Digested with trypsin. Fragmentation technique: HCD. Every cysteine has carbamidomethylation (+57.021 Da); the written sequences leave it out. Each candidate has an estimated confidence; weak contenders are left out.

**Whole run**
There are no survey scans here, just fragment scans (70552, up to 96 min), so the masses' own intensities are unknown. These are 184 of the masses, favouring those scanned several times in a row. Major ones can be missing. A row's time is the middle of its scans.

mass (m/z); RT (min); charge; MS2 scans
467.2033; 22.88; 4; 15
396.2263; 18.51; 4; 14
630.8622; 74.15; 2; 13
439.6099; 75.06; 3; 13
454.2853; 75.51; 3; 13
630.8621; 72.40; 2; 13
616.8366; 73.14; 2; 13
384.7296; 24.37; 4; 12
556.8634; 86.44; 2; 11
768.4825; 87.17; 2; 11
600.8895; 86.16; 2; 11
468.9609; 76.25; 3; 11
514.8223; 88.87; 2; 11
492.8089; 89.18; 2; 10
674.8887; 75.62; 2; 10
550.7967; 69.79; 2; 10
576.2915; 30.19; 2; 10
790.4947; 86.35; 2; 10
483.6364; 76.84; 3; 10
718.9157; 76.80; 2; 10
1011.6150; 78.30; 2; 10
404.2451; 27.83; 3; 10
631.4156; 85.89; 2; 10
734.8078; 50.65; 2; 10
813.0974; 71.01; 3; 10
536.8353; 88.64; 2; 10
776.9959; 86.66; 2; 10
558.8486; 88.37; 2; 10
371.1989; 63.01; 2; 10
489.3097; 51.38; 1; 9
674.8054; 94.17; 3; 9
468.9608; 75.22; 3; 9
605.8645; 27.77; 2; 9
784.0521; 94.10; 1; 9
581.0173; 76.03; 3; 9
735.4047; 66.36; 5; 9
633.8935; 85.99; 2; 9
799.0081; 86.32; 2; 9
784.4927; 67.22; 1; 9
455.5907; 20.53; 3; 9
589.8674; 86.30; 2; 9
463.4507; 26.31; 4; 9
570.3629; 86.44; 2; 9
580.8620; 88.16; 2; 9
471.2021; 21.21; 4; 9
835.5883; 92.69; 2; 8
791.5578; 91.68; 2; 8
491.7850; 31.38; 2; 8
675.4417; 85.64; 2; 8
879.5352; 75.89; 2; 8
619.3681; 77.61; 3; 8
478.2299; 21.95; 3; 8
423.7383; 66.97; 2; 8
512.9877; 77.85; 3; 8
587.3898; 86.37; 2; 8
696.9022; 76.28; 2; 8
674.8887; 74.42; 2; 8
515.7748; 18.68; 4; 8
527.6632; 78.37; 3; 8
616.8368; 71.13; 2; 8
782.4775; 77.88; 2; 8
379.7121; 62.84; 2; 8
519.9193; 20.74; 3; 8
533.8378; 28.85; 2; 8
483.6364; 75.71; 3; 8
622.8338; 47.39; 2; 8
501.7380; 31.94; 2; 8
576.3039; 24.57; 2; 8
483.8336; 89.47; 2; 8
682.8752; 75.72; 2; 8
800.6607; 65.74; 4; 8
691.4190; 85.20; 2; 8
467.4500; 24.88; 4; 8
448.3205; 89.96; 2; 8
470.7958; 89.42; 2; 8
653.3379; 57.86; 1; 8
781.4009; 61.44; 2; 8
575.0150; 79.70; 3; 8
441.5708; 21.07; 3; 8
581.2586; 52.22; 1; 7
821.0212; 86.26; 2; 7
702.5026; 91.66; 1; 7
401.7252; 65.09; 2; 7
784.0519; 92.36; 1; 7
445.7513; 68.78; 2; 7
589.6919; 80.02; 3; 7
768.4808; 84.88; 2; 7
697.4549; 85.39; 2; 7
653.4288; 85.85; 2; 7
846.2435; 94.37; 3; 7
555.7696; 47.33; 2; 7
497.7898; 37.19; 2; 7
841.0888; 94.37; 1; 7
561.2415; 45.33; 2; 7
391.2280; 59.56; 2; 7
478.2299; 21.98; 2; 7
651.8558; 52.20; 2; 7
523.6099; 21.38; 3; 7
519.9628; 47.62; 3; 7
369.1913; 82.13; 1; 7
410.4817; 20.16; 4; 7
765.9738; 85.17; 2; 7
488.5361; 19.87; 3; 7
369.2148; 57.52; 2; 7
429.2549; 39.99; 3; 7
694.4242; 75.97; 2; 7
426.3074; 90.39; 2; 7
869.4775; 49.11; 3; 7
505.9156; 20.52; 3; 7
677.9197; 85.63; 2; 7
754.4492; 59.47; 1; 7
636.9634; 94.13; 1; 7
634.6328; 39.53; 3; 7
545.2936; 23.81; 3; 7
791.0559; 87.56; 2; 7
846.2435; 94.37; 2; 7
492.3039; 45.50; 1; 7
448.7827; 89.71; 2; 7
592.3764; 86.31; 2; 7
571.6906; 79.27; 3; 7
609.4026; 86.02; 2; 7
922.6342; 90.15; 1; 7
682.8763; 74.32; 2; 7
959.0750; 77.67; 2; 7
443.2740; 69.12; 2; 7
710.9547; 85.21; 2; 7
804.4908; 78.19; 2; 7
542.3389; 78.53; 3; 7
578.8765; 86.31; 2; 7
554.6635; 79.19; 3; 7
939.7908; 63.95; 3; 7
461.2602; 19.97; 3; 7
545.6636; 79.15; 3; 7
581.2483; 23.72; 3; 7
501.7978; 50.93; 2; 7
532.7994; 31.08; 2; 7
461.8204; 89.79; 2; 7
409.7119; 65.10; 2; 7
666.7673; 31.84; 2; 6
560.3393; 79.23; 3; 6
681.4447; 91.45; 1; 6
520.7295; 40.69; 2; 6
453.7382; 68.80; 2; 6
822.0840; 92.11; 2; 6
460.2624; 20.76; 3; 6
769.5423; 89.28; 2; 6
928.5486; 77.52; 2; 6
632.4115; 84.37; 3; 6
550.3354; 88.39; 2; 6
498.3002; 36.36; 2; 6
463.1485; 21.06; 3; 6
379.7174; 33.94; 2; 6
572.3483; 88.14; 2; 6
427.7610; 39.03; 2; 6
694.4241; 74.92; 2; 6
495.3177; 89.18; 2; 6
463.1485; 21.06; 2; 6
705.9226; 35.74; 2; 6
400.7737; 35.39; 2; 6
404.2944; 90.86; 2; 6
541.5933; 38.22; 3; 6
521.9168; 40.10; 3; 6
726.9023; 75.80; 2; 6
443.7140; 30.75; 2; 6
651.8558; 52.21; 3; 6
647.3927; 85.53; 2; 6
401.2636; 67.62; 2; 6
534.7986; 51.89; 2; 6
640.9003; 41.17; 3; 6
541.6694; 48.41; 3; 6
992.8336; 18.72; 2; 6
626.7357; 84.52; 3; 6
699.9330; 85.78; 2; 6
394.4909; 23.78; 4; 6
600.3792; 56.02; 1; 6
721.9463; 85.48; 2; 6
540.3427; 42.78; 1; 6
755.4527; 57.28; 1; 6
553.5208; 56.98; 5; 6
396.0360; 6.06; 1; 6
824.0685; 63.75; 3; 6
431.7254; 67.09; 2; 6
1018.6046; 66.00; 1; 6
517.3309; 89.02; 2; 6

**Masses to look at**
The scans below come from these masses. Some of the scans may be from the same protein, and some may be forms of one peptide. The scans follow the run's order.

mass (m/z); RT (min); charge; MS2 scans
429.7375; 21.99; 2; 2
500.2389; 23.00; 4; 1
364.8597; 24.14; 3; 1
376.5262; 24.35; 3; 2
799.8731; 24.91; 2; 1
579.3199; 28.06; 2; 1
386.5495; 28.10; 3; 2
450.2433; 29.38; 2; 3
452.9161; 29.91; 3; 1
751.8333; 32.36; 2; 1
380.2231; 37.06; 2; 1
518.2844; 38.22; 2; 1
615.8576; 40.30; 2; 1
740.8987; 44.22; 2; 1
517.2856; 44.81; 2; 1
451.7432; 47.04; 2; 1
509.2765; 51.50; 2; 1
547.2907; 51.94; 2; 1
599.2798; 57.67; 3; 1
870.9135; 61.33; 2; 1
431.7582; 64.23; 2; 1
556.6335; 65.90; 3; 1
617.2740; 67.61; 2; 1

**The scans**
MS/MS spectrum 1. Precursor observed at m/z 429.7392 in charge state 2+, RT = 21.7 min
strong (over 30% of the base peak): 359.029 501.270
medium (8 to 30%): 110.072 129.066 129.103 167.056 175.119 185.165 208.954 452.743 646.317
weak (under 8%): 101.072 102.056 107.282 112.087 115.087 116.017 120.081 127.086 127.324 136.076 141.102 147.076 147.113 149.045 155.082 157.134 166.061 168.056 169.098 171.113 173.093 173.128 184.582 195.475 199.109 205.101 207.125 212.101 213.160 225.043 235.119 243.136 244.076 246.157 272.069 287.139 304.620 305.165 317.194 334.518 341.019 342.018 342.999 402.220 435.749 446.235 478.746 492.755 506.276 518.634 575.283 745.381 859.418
Best hit: IVAEEAAR (confidence 0.98)
Fragment annotation:
mz,ion
646.317,y6
185.165,a2
175.119,y1
745.381,y7
102.056,immonium E
213.160,b2
575.283,y5
317.194,y3
446.235,y4
246.157,y2
112.087,immonium R-17

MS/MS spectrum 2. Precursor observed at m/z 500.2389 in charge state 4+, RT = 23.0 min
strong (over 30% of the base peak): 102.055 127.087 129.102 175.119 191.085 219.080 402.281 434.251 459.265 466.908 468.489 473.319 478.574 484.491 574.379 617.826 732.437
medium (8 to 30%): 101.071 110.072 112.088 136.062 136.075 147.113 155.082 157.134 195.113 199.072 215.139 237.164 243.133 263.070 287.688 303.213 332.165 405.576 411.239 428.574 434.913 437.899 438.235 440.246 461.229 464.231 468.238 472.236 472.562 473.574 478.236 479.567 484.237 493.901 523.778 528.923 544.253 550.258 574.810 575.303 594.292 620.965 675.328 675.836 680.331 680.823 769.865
Best hit: M(+15.99)ALEGKDDNEM(+15.99)GTTAVRK (confidence 0.99)
Fragment annotation:
mz,ion
129.102,y1-18
191.085,a2
219.080,b2
473.319,y4
484.491,precursor-64^4+ M+1
732.437,y7
102.055,immonium E
402.281,y3
484.237,precursor-64^4+
303.213,y2
332.165,b3
287.688,y5^2+
155.082,b2-64
112.088,immonium R-17
147.113,y1
237.164,y4^2+

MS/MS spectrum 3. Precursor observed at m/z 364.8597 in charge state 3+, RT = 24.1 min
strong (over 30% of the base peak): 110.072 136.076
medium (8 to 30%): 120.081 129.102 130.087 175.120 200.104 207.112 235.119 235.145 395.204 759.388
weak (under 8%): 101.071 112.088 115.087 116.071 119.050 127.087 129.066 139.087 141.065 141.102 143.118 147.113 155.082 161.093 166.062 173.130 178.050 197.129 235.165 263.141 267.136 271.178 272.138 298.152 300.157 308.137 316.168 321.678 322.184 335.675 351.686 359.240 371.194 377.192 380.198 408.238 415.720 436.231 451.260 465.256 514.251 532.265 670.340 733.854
Best hit: VYAGAVHPHAA (confidence 0.99)
Fragment annotation:
mz,ion
136.076,immonium Y
110.072,immonium H
395.204,y4
235.119,int. HP
235.145,a2
200.104,int. AGA
759.388,y8
298.152,y3
129.066,int. AG
380.198,y8^2+
415.720,y9^2+
532.265,y5
101.071,int. AG-28
161.093,y2
351.686,y7^2+
316.168,y6^2+
263.141,b2
377.192,y4-18

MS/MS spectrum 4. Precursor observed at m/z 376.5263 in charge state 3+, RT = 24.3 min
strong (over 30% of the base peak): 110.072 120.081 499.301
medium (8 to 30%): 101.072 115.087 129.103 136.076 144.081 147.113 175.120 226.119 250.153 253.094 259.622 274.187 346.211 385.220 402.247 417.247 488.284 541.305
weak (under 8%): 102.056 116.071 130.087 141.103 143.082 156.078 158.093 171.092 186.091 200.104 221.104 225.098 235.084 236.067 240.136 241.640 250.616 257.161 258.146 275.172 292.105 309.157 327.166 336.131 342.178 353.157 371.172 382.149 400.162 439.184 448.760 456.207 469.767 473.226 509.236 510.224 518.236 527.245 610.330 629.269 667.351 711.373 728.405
Best hit: FDHTQPQVR (confidence 0.99)
Fragment annotation:
mz,ion
120.081,immonium F
110.072,immonium H
499.301,y4
175.120,y1
253.094,int. DH
274.187,y2
402.247,y3
385.220,y3-17
250.153,y4^2+
101.072,immonium Q
226.119,int. QP
241.640,y4-17^2+
400.162,b3
257.161,y2-17
158.093,y1-17
610.330,y5-17
382.149,b3-18
327.166,int. TQP
225.098,int. DH-28
711.373,y6-17
309.157,int. TQP-18
728.405,y6
629.269,b5

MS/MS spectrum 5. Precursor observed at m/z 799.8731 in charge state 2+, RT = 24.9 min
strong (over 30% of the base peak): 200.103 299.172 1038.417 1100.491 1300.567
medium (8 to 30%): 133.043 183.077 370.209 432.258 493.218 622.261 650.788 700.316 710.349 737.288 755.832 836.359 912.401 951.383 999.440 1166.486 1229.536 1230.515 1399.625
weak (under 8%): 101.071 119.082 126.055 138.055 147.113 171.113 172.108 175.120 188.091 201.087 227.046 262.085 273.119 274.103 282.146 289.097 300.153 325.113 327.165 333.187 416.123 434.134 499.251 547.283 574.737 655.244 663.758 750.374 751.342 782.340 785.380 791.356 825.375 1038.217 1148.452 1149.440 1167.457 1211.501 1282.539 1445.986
Best hit: AQVAETSSDYDREK (confidence 0.99)
Fragment annotation:
mz,ion
200.103,b2
1300.567,y11
299.172,b3
1100.491,y9
1229.536,y10
999.440,y8
183.077,b2-17
1399.625,y12
650.788,y11^2+
710.349,y5
700.316,y12^2+
432.258,y3
370.209,b4
912.401,y7
755.832,y13-17^2+
101.071,immonium Q
171.113,int. VA
791.356,precursor-17^2+
147.113,y1
825.375,y6
547.283,y4
172.108,a2
282.146,b3-17
201.087,int. AE
499.251,b5
Probable co-eluting peptide: GDTCQSDVDECSAR, 2+, precursor 800.31. Ions: y1 175.120, b3 274.103, y3 333.187, b4 434.134, y4 493.218, y5 622.261, y6 737.288, y7 836.359, y8 951.383, y9 1038.417

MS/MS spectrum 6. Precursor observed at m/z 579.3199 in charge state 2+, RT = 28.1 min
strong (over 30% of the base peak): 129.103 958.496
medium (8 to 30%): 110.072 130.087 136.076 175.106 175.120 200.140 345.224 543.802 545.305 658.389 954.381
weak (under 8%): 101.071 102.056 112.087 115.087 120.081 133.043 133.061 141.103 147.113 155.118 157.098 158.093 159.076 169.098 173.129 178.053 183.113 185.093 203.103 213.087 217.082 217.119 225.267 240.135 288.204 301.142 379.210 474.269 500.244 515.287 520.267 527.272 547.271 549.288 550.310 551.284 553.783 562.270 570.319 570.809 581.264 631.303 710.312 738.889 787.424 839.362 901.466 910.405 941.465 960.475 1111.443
Best hit: AKGNELAEGIR (confidence 0.99)
Fragment annotation:
mz,ion
958.496,y9
175.120,y1
543.802,y10^2+
200.140,b2
545.305,y5
658.389,y6
345.224,y3
787.424,y7
901.466,y8
102.056,immonium E
183.113,b2-17
112.087,immonium R-17
474.269,y4
941.465,y9-17
570.319,precursor-18^2+
500.244,b5
288.204,y2
570.809,precursor-17^2+
240.135,b3-17
158.093,y1-17

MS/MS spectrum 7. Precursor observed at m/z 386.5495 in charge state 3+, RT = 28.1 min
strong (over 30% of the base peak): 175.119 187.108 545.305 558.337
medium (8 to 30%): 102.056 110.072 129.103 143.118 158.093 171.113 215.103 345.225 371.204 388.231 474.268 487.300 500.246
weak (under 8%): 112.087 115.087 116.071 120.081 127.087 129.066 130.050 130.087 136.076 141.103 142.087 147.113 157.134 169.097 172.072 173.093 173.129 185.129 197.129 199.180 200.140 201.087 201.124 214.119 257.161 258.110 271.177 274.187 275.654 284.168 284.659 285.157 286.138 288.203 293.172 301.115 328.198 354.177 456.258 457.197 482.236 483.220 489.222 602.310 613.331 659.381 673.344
Same neutral mass as scan 6, in a different charge state and at about the same time. Shared peaks include that scan's b2, b5, y1, y2, y3, y4 and y5.
Best hit: AKGNELAEGIR (confidence 0.99)
Fragment annotation:
mz,ion
175.119,y1
545.305,y5
345.225,y3
474.268,y4
500.246,b5
102.056,immonium E
158.093,y1-17
371.204,b4
456.258,y4-18
301.115,int. GNE
483.220,b5-17
288.203,y2
200.140,b2
112.087,immonium R-17
354.177,b4-17
257.161,b3
613.331,b6
258.110,int. AEG
482.236,b5-18
328.198,y3-17
271.177,y2-17

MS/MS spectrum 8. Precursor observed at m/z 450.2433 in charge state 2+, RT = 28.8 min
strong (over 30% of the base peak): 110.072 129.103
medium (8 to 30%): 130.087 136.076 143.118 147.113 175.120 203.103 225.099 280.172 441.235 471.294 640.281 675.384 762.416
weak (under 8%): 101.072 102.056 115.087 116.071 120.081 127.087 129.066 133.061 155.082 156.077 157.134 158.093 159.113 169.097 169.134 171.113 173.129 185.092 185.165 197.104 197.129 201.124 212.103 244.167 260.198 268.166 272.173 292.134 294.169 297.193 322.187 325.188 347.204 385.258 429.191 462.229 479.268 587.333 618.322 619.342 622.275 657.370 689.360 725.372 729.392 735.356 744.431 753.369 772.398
Best hit: HSGFPGGIK (confidence 0.99)
Fragment annotation:
mz,ion
110.072,immonium H
129.103,y1-18
147.113,y1
471.294,y5
762.416,y8
130.087,y1-17
441.235,precursor-18^2+
225.099,b2
640.281,b7
675.384,y7
143.118,int. GI-28
120.081,immonium F
171.113,int. GI
429.191,b4
622.275,b7-18
212.103,int. PGG
725.372,a8
325.188,int. PGGI
197.104,a2
260.198,y2
155.082,int. PG
127.087,int. PG-28
735.356,b8-18
753.369,b8
292.134,b6^2+

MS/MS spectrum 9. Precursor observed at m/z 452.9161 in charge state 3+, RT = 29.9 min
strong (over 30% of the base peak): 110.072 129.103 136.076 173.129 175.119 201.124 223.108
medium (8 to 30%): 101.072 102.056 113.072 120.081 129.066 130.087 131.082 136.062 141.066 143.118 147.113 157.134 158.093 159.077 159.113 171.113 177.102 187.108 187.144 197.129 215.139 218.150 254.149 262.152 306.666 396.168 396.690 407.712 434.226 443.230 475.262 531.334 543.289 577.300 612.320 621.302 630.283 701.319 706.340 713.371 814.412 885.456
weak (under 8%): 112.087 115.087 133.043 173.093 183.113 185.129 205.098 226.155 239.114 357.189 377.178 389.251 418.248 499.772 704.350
Best hit: GTLSIATTHTQAR (confidence 0.99)
Fragment annotation:
mz,ion
110.072,immonium H
175.119,y1
885.456,y8
443.230,y8^2+
159.077,b2
101.072,immonium Q
475.262,y4
713.371,y6
612.320,y5
131.082,a2
306.666,y5^2+
141.066,b2-18
434.226,y8-18^2+
814.412,y7
254.149,b3-18
543.289,y10^2+
158.093,y1-17
407.712,y7^2+
357.189,y6^2+
499.772,y9^2+
112.087,immonium R-17

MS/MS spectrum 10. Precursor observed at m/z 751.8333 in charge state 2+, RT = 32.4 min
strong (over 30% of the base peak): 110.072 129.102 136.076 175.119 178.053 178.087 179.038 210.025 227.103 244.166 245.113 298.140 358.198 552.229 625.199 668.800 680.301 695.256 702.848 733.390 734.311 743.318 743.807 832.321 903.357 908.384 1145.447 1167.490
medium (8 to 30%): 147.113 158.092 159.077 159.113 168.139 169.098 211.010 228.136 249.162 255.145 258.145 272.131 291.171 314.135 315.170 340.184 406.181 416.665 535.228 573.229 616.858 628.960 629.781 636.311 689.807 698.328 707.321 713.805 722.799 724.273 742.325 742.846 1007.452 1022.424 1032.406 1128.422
Best hit: (+42.01)-TTLNQAHCEACR (confidence 0.99)
Fragment annotation:
mz,ion
227.103,b2-18
832.321,y6
903.357,y7
175.119,y1
1145.447,y9
695.256,y5
743.318,precursor-17^2+
110.072,immonium H
245.113,b2
358.198,b3
680.301,y11^2+
629.781,y10^2+
535.228,y4
573.229,y9^2+
1128.422,y9-17
416.665,y6^2+
406.181,y3
340.184,b3-18
158.092,y1-17

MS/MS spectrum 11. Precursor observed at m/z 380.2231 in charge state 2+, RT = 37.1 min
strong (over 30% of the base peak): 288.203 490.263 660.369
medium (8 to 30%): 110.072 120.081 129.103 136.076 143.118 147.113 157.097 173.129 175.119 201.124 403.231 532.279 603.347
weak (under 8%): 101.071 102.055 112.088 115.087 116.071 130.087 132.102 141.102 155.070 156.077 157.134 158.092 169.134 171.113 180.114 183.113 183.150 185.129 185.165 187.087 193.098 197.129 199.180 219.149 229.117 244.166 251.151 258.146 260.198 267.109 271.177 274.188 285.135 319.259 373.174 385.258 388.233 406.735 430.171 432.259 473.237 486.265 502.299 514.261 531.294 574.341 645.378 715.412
Best hit: VGISDIR (confidence 0.99)
Fragment annotation:
mz,ion
288.203,y2
660.369,y6
490.263,y4
201.124,int. IS
175.119,y1
129.103,a2
603.347,y5
157.097,b2
143.118,int. GI-28
173.129,int. IS-28
403.231,y3
271.177,y2-17
171.113,int. GI
158.092,y1-17
183.113,int. IS-18
258.146,int. GIS
112.088,immonium R-17
229.117,int. DI
473.237,y4-17
373.174,int. GISD

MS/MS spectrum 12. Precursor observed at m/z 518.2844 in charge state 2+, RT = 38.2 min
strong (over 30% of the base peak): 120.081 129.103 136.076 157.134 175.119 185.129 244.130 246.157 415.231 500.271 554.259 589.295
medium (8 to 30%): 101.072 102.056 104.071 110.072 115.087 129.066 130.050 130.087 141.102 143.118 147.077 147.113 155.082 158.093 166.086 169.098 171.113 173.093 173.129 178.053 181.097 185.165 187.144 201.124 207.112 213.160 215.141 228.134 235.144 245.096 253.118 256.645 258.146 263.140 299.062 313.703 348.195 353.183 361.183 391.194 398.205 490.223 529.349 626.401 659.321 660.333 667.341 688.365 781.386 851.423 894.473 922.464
Best hit: IAYVVEN(+0.98)AR (confidence 0.90)
Fragment annotation:
mz,ion
136.076,immonium Y
246.157,y2
175.119,y1
589.295,y5
185.129,b2
157.134,a2
851.423,y7
688.365,y6
361.183,y3
348.195,b3
922.464,y8
158.093,y1-17
102.056,immonium E
490.223,y4

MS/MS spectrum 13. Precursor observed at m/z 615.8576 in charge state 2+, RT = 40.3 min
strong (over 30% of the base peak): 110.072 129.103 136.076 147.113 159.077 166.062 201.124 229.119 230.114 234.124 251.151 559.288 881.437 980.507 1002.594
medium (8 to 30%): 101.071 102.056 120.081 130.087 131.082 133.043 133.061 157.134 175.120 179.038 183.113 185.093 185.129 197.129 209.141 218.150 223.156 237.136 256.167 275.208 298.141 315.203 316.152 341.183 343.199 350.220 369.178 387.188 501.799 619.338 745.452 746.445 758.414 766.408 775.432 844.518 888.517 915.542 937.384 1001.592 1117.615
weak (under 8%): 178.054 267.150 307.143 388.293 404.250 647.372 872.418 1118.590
Best hit: LDSAVEEVIKK (confidence 0.99)
Fragment annotation:
mz,ion
129.103,y1-18
229.119,b2
147.113,y1
201.124,a2
1002.594,y9
745.452,y6
844.518,y7
130.087,y1-17
501.799,y9^2+
1117.615,y10
316.152,b3
275.208,y2
298.141,b3-18
369.178,b4-18
102.056,immonium E
387.188,b4
915.542,y8
388.293,y3
Probable co-eluting peptide: IHVDFSQSVAK, 2+, precursor 615.83. Ions: y2 218.150, b2 251.151, b3 350.220, y4 404.250, y7 766.408, y8 881.437, y9 980.507

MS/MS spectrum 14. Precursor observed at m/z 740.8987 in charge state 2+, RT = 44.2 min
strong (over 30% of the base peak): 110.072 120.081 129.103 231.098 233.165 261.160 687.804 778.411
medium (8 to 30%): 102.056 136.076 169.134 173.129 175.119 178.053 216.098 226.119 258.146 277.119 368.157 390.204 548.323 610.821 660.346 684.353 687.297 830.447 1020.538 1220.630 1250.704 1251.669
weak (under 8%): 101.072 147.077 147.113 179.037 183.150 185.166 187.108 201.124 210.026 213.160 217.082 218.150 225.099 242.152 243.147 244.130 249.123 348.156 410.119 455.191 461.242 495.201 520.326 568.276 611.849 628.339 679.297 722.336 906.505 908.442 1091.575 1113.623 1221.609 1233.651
Best hit: IFEANKPLLSHPD (confidence 0.99)
Fragment annotation:
mz,ion
231.098,y2
110.072,immonium H
778.411,y7
233.165,a2
120.081,immonium F
261.160,b2
548.323,b10-18^2+
684.353,y12^2+
390.204,b3
1250.704,b11
277.119,int. FE
368.157,y3
610.821,y11^2+
1220.630,y11
173.129,int. LS-28
1020.538,y9
102.056,immonium E
455.191,y4
1091.575,y10
906.505,y8
461.242,b4
1233.651,b11-17
348.156,int. FEA
568.276,y5
225.099,int. SH
201.124,int. LS
249.123,int. FE-28
1113.623,b10
243.147,b2-18

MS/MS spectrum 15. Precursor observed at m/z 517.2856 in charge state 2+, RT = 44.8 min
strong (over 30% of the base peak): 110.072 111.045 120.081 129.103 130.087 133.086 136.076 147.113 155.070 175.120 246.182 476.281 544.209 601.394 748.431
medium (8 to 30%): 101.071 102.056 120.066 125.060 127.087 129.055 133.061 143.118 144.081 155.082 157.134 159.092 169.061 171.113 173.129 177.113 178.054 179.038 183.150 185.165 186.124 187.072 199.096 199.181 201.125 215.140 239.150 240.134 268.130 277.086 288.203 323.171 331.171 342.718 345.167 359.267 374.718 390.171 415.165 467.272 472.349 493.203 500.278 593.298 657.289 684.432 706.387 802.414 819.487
Best hit: EGVM(+15.99)ELIVK (confidence 0.99)
Fragment annotation:
mz,ion
147.113,y1
129.103,y1-18
246.182,y2
130.087,y1-17
748.431,y6
544.209,b5-18
601.394,y5
415.165,b4-18
102.056,a1
187.072,b2
359.267,y3
657.289,b6-18
684.432,y6-64
390.171,int. M(+15.99)EL
169.061,b2-18
342.718,y6-64^2+
472.349,y4
268.130,b3-18
374.718,y6^2+

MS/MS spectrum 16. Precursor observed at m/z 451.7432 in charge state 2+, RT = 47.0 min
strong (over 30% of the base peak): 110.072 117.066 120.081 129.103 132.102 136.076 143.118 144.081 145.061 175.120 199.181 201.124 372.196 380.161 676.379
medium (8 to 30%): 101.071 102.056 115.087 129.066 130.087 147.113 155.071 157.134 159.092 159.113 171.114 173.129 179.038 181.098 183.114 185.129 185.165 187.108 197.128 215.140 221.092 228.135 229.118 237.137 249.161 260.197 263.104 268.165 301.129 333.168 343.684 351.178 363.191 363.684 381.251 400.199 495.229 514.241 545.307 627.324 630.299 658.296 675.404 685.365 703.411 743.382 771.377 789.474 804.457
Best hit: GSNVHYLL (confidence 0.95)
Fragment annotation:
mz,ion
132.102,y1
136.076,immonium Y
110.072,immonium H
117.066,a2
145.061,b2
658.296,b6
351.178,int. NVH
495.229,b5
514.241,int. NVHY
400.199,int. VHY
771.377,b7
545.307,y4
743.382,a7
630.299,a6

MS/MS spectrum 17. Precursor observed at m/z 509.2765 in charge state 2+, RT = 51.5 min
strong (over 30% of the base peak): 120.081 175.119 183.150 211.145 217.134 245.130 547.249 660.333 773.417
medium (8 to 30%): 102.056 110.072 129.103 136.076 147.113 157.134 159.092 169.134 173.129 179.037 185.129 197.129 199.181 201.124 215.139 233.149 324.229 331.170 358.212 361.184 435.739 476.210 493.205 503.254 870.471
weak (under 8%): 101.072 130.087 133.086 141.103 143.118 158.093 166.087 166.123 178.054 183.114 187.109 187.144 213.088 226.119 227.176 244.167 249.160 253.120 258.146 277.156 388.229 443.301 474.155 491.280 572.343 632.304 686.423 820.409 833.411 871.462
Best hit: FPILADADR (confidence 0.99)
Fragment annotation:
mz,ion
660.333,y6
120.081,immonium F
773.417,y7
183.150,int. PI-28
547.249,y5
175.119,y1
211.145,int. PI
245.130,b2
217.134,a2
435.739,y8^2+
361.184,y3
476.210,y4
870.471,y8
157.134,int. LA-28
324.229,int. PIL
199.181,int. IL-28
358.212,b3
185.129,int. LA
227.176,int. IL
158.093,y1-17

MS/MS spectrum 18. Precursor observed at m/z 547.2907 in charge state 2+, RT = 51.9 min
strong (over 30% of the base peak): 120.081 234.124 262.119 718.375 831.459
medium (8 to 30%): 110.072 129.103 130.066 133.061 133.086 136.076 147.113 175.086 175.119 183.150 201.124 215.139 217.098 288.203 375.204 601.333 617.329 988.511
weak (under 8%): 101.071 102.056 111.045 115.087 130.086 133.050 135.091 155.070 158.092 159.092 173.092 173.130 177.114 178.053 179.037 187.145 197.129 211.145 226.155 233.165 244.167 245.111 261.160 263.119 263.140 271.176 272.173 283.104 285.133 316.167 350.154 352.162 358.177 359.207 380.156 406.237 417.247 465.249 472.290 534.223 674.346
Best hit: (-17.03)-QGNPIELSPR (confidence 0.90)
Fragment annotation:
mz,ion
175.119,y1
601.333,y5
359.207,y3
472.290,y4
283.104,b3
101.071,immonium Q
158.092,y1-17
380.156,b4
102.056,immonium E
272.173,y2
406.237,y7^2+
352.162,a4
Probable co-eluting peptide: NFITAEELR, 2+, precursor 546.79. Ions: b2 262.119, y2 288.203, b3 375.204, y3 417.247, y5 617.329, y6 718.375, y7 831.459

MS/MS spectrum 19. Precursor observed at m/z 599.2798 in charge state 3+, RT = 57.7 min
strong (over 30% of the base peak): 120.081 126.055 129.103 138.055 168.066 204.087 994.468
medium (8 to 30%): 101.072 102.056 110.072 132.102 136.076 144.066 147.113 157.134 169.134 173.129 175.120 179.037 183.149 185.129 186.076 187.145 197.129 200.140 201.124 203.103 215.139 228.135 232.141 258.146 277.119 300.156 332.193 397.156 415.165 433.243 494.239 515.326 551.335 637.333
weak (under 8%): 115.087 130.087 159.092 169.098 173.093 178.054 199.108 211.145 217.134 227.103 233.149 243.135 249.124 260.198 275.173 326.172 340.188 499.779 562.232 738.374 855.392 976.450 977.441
Best hit: LADMPESGQMQLFDGR picked at isotope +1 (confidence 0.60)
Fragment annotation:
mz,ion
120.081,immonium F
300.156,b3
232.141,y2
101.072,immonium Q
185.129,b2
102.056,immonium E
415.165,int. ADMP
175.120,y1
157.134,a2
494.239,y4

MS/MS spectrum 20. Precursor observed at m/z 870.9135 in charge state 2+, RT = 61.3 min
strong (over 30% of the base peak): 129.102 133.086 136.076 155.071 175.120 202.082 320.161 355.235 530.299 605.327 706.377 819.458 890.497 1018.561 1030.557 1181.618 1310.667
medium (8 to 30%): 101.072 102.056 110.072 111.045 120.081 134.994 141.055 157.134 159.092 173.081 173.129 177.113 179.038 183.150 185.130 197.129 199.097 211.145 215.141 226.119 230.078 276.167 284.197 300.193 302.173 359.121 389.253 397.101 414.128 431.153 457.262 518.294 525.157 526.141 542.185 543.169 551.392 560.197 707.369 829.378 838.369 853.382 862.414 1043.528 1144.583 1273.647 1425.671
Best hit: SNNDEYQALTSELTR (confidence 0.99)
Fragment annotation:
mz,ion
890.497,y8
706.377,y6
1018.561,y9
819.458,y7
1181.618,y10
202.082,b2
175.120,y1
605.327,y5
1310.667,y11
136.076,immonium Y
431.153,b4
543.169,b5-17
276.167,y2
185.130,int. AL
101.072,immonium Q
389.253,y3
359.121,int. NDE
1425.671,y12
230.078,int. ND
102.056,immonium E
157.134,int. AL-28
197.129,int. LT-18
518.294,y4
302.173,int. LTS
560.197,b5
542.185,b5-18
215.141,int. LT
414.128,b4-17

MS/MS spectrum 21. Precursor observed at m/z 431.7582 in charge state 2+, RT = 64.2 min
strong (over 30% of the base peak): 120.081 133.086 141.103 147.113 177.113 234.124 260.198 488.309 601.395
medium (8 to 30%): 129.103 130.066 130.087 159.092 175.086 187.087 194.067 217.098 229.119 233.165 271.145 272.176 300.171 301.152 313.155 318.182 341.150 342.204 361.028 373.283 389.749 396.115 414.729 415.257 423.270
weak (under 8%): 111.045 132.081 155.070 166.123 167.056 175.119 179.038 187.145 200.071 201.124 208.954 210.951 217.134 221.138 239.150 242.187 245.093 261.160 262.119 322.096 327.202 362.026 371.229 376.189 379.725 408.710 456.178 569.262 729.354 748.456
Best hit: NFIDILK (confidence 0.99)
Fragment annotation:
mz,ion
120.081,immonium F
234.124,a2
488.309,y4
601.395,y5
147.113,y1
260.198,y2
342.204,int. IDI
129.103,y1-18
130.087,y1-17
373.283,y3
748.456,y6
245.093,b2-17
262.119,b2
376.189,int. FID
242.187,y2-18

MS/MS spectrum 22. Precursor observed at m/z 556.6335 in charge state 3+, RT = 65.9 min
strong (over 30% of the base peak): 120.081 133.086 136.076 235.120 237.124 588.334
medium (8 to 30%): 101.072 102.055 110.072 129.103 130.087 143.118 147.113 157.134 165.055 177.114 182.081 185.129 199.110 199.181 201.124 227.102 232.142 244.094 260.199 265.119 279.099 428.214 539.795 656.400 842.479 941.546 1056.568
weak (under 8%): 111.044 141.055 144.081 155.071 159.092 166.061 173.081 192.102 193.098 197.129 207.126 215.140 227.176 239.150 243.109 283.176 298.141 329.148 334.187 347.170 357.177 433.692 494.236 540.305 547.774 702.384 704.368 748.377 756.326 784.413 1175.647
Best hit: TYDIPHVWPEAVLK (confidence 0.99)
Fragment annotation:
mz,ion
237.124,a2
136.076,immonium Y
588.334,y10^2+
129.103,y1-18
842.479,y7
147.113,y1
656.400,y6
110.072,immonium H
941.546,y8
260.199,y2
102.055,immonium E
130.087,y1-17
265.119,b2
334.187,int. PHV
702.384,y12^2+
159.092,immonium W
298.141,int. PEA

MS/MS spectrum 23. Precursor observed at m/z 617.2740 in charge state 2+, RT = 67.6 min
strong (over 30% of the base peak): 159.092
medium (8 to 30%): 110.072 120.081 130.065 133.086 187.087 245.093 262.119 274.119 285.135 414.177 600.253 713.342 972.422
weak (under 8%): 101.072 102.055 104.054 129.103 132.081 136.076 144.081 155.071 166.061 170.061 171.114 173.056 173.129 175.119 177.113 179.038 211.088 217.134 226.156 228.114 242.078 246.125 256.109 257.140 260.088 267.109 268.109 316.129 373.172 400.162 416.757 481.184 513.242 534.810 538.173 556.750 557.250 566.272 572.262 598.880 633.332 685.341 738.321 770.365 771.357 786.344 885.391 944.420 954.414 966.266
Best hit: FHEWLGDSWG (confidence 0.99)
Fragment annotation:
mz,ion
159.092,immonium W
414.177,b3
285.135,b2
972.422,b8
262.119,y2
120.081,immonium F
713.342,b5
274.119,int. SW
110.072,immonium H
600.253,b4
954.414,b8-18
885.391,b7
246.125,int. SW-28
770.365,b6
572.262,a4
260.088,int. GDS
102.055,immonium E
267.109,int. HE
242.078,int. GDS-18
256.109,int. SW-18
173.056,int. GD
316.129,int. EW
566.272,int. HEWL
373.172,int. LGDS
257.140,a2
171.114,int. LG

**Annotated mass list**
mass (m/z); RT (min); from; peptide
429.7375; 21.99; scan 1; IVAEEAAR
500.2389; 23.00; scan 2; M(+15.99)ALEGKDDNEM(+15.99)GTTAVRK
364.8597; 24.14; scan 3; VYAGAVHPHAA
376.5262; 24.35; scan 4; FDHTQPQVR
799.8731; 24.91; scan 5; AQVAETSSDYDREK
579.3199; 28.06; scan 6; AKGNELAEGIR
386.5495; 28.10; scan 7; AKGNELAEGIR
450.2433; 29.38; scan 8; HSGFPGGIK
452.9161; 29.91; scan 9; GTLSIATTHTQAR
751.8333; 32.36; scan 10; (+42.01)-TTLNQAHCEACR
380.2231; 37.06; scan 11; VGISDIR
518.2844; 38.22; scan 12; IAYVVEN(+0.98)AR
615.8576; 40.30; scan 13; LDSAVEEVIKK
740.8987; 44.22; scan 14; IFEANKPLLSHPD
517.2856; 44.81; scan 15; EGVM(+15.99)ELIVK
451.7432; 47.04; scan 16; GSNVHYLL
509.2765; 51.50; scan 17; FPILADADR
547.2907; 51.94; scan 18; (-17.03)-QGNPIELSPR
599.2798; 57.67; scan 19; LADMPESGQMQLFDGR picked at isotope +1 (uncertain)
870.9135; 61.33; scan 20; SNNDEYQALTSELTR
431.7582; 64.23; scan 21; NFIDILK
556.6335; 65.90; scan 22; TYDIPHVWPEAVLK
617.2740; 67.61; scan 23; FHEWLGDSWG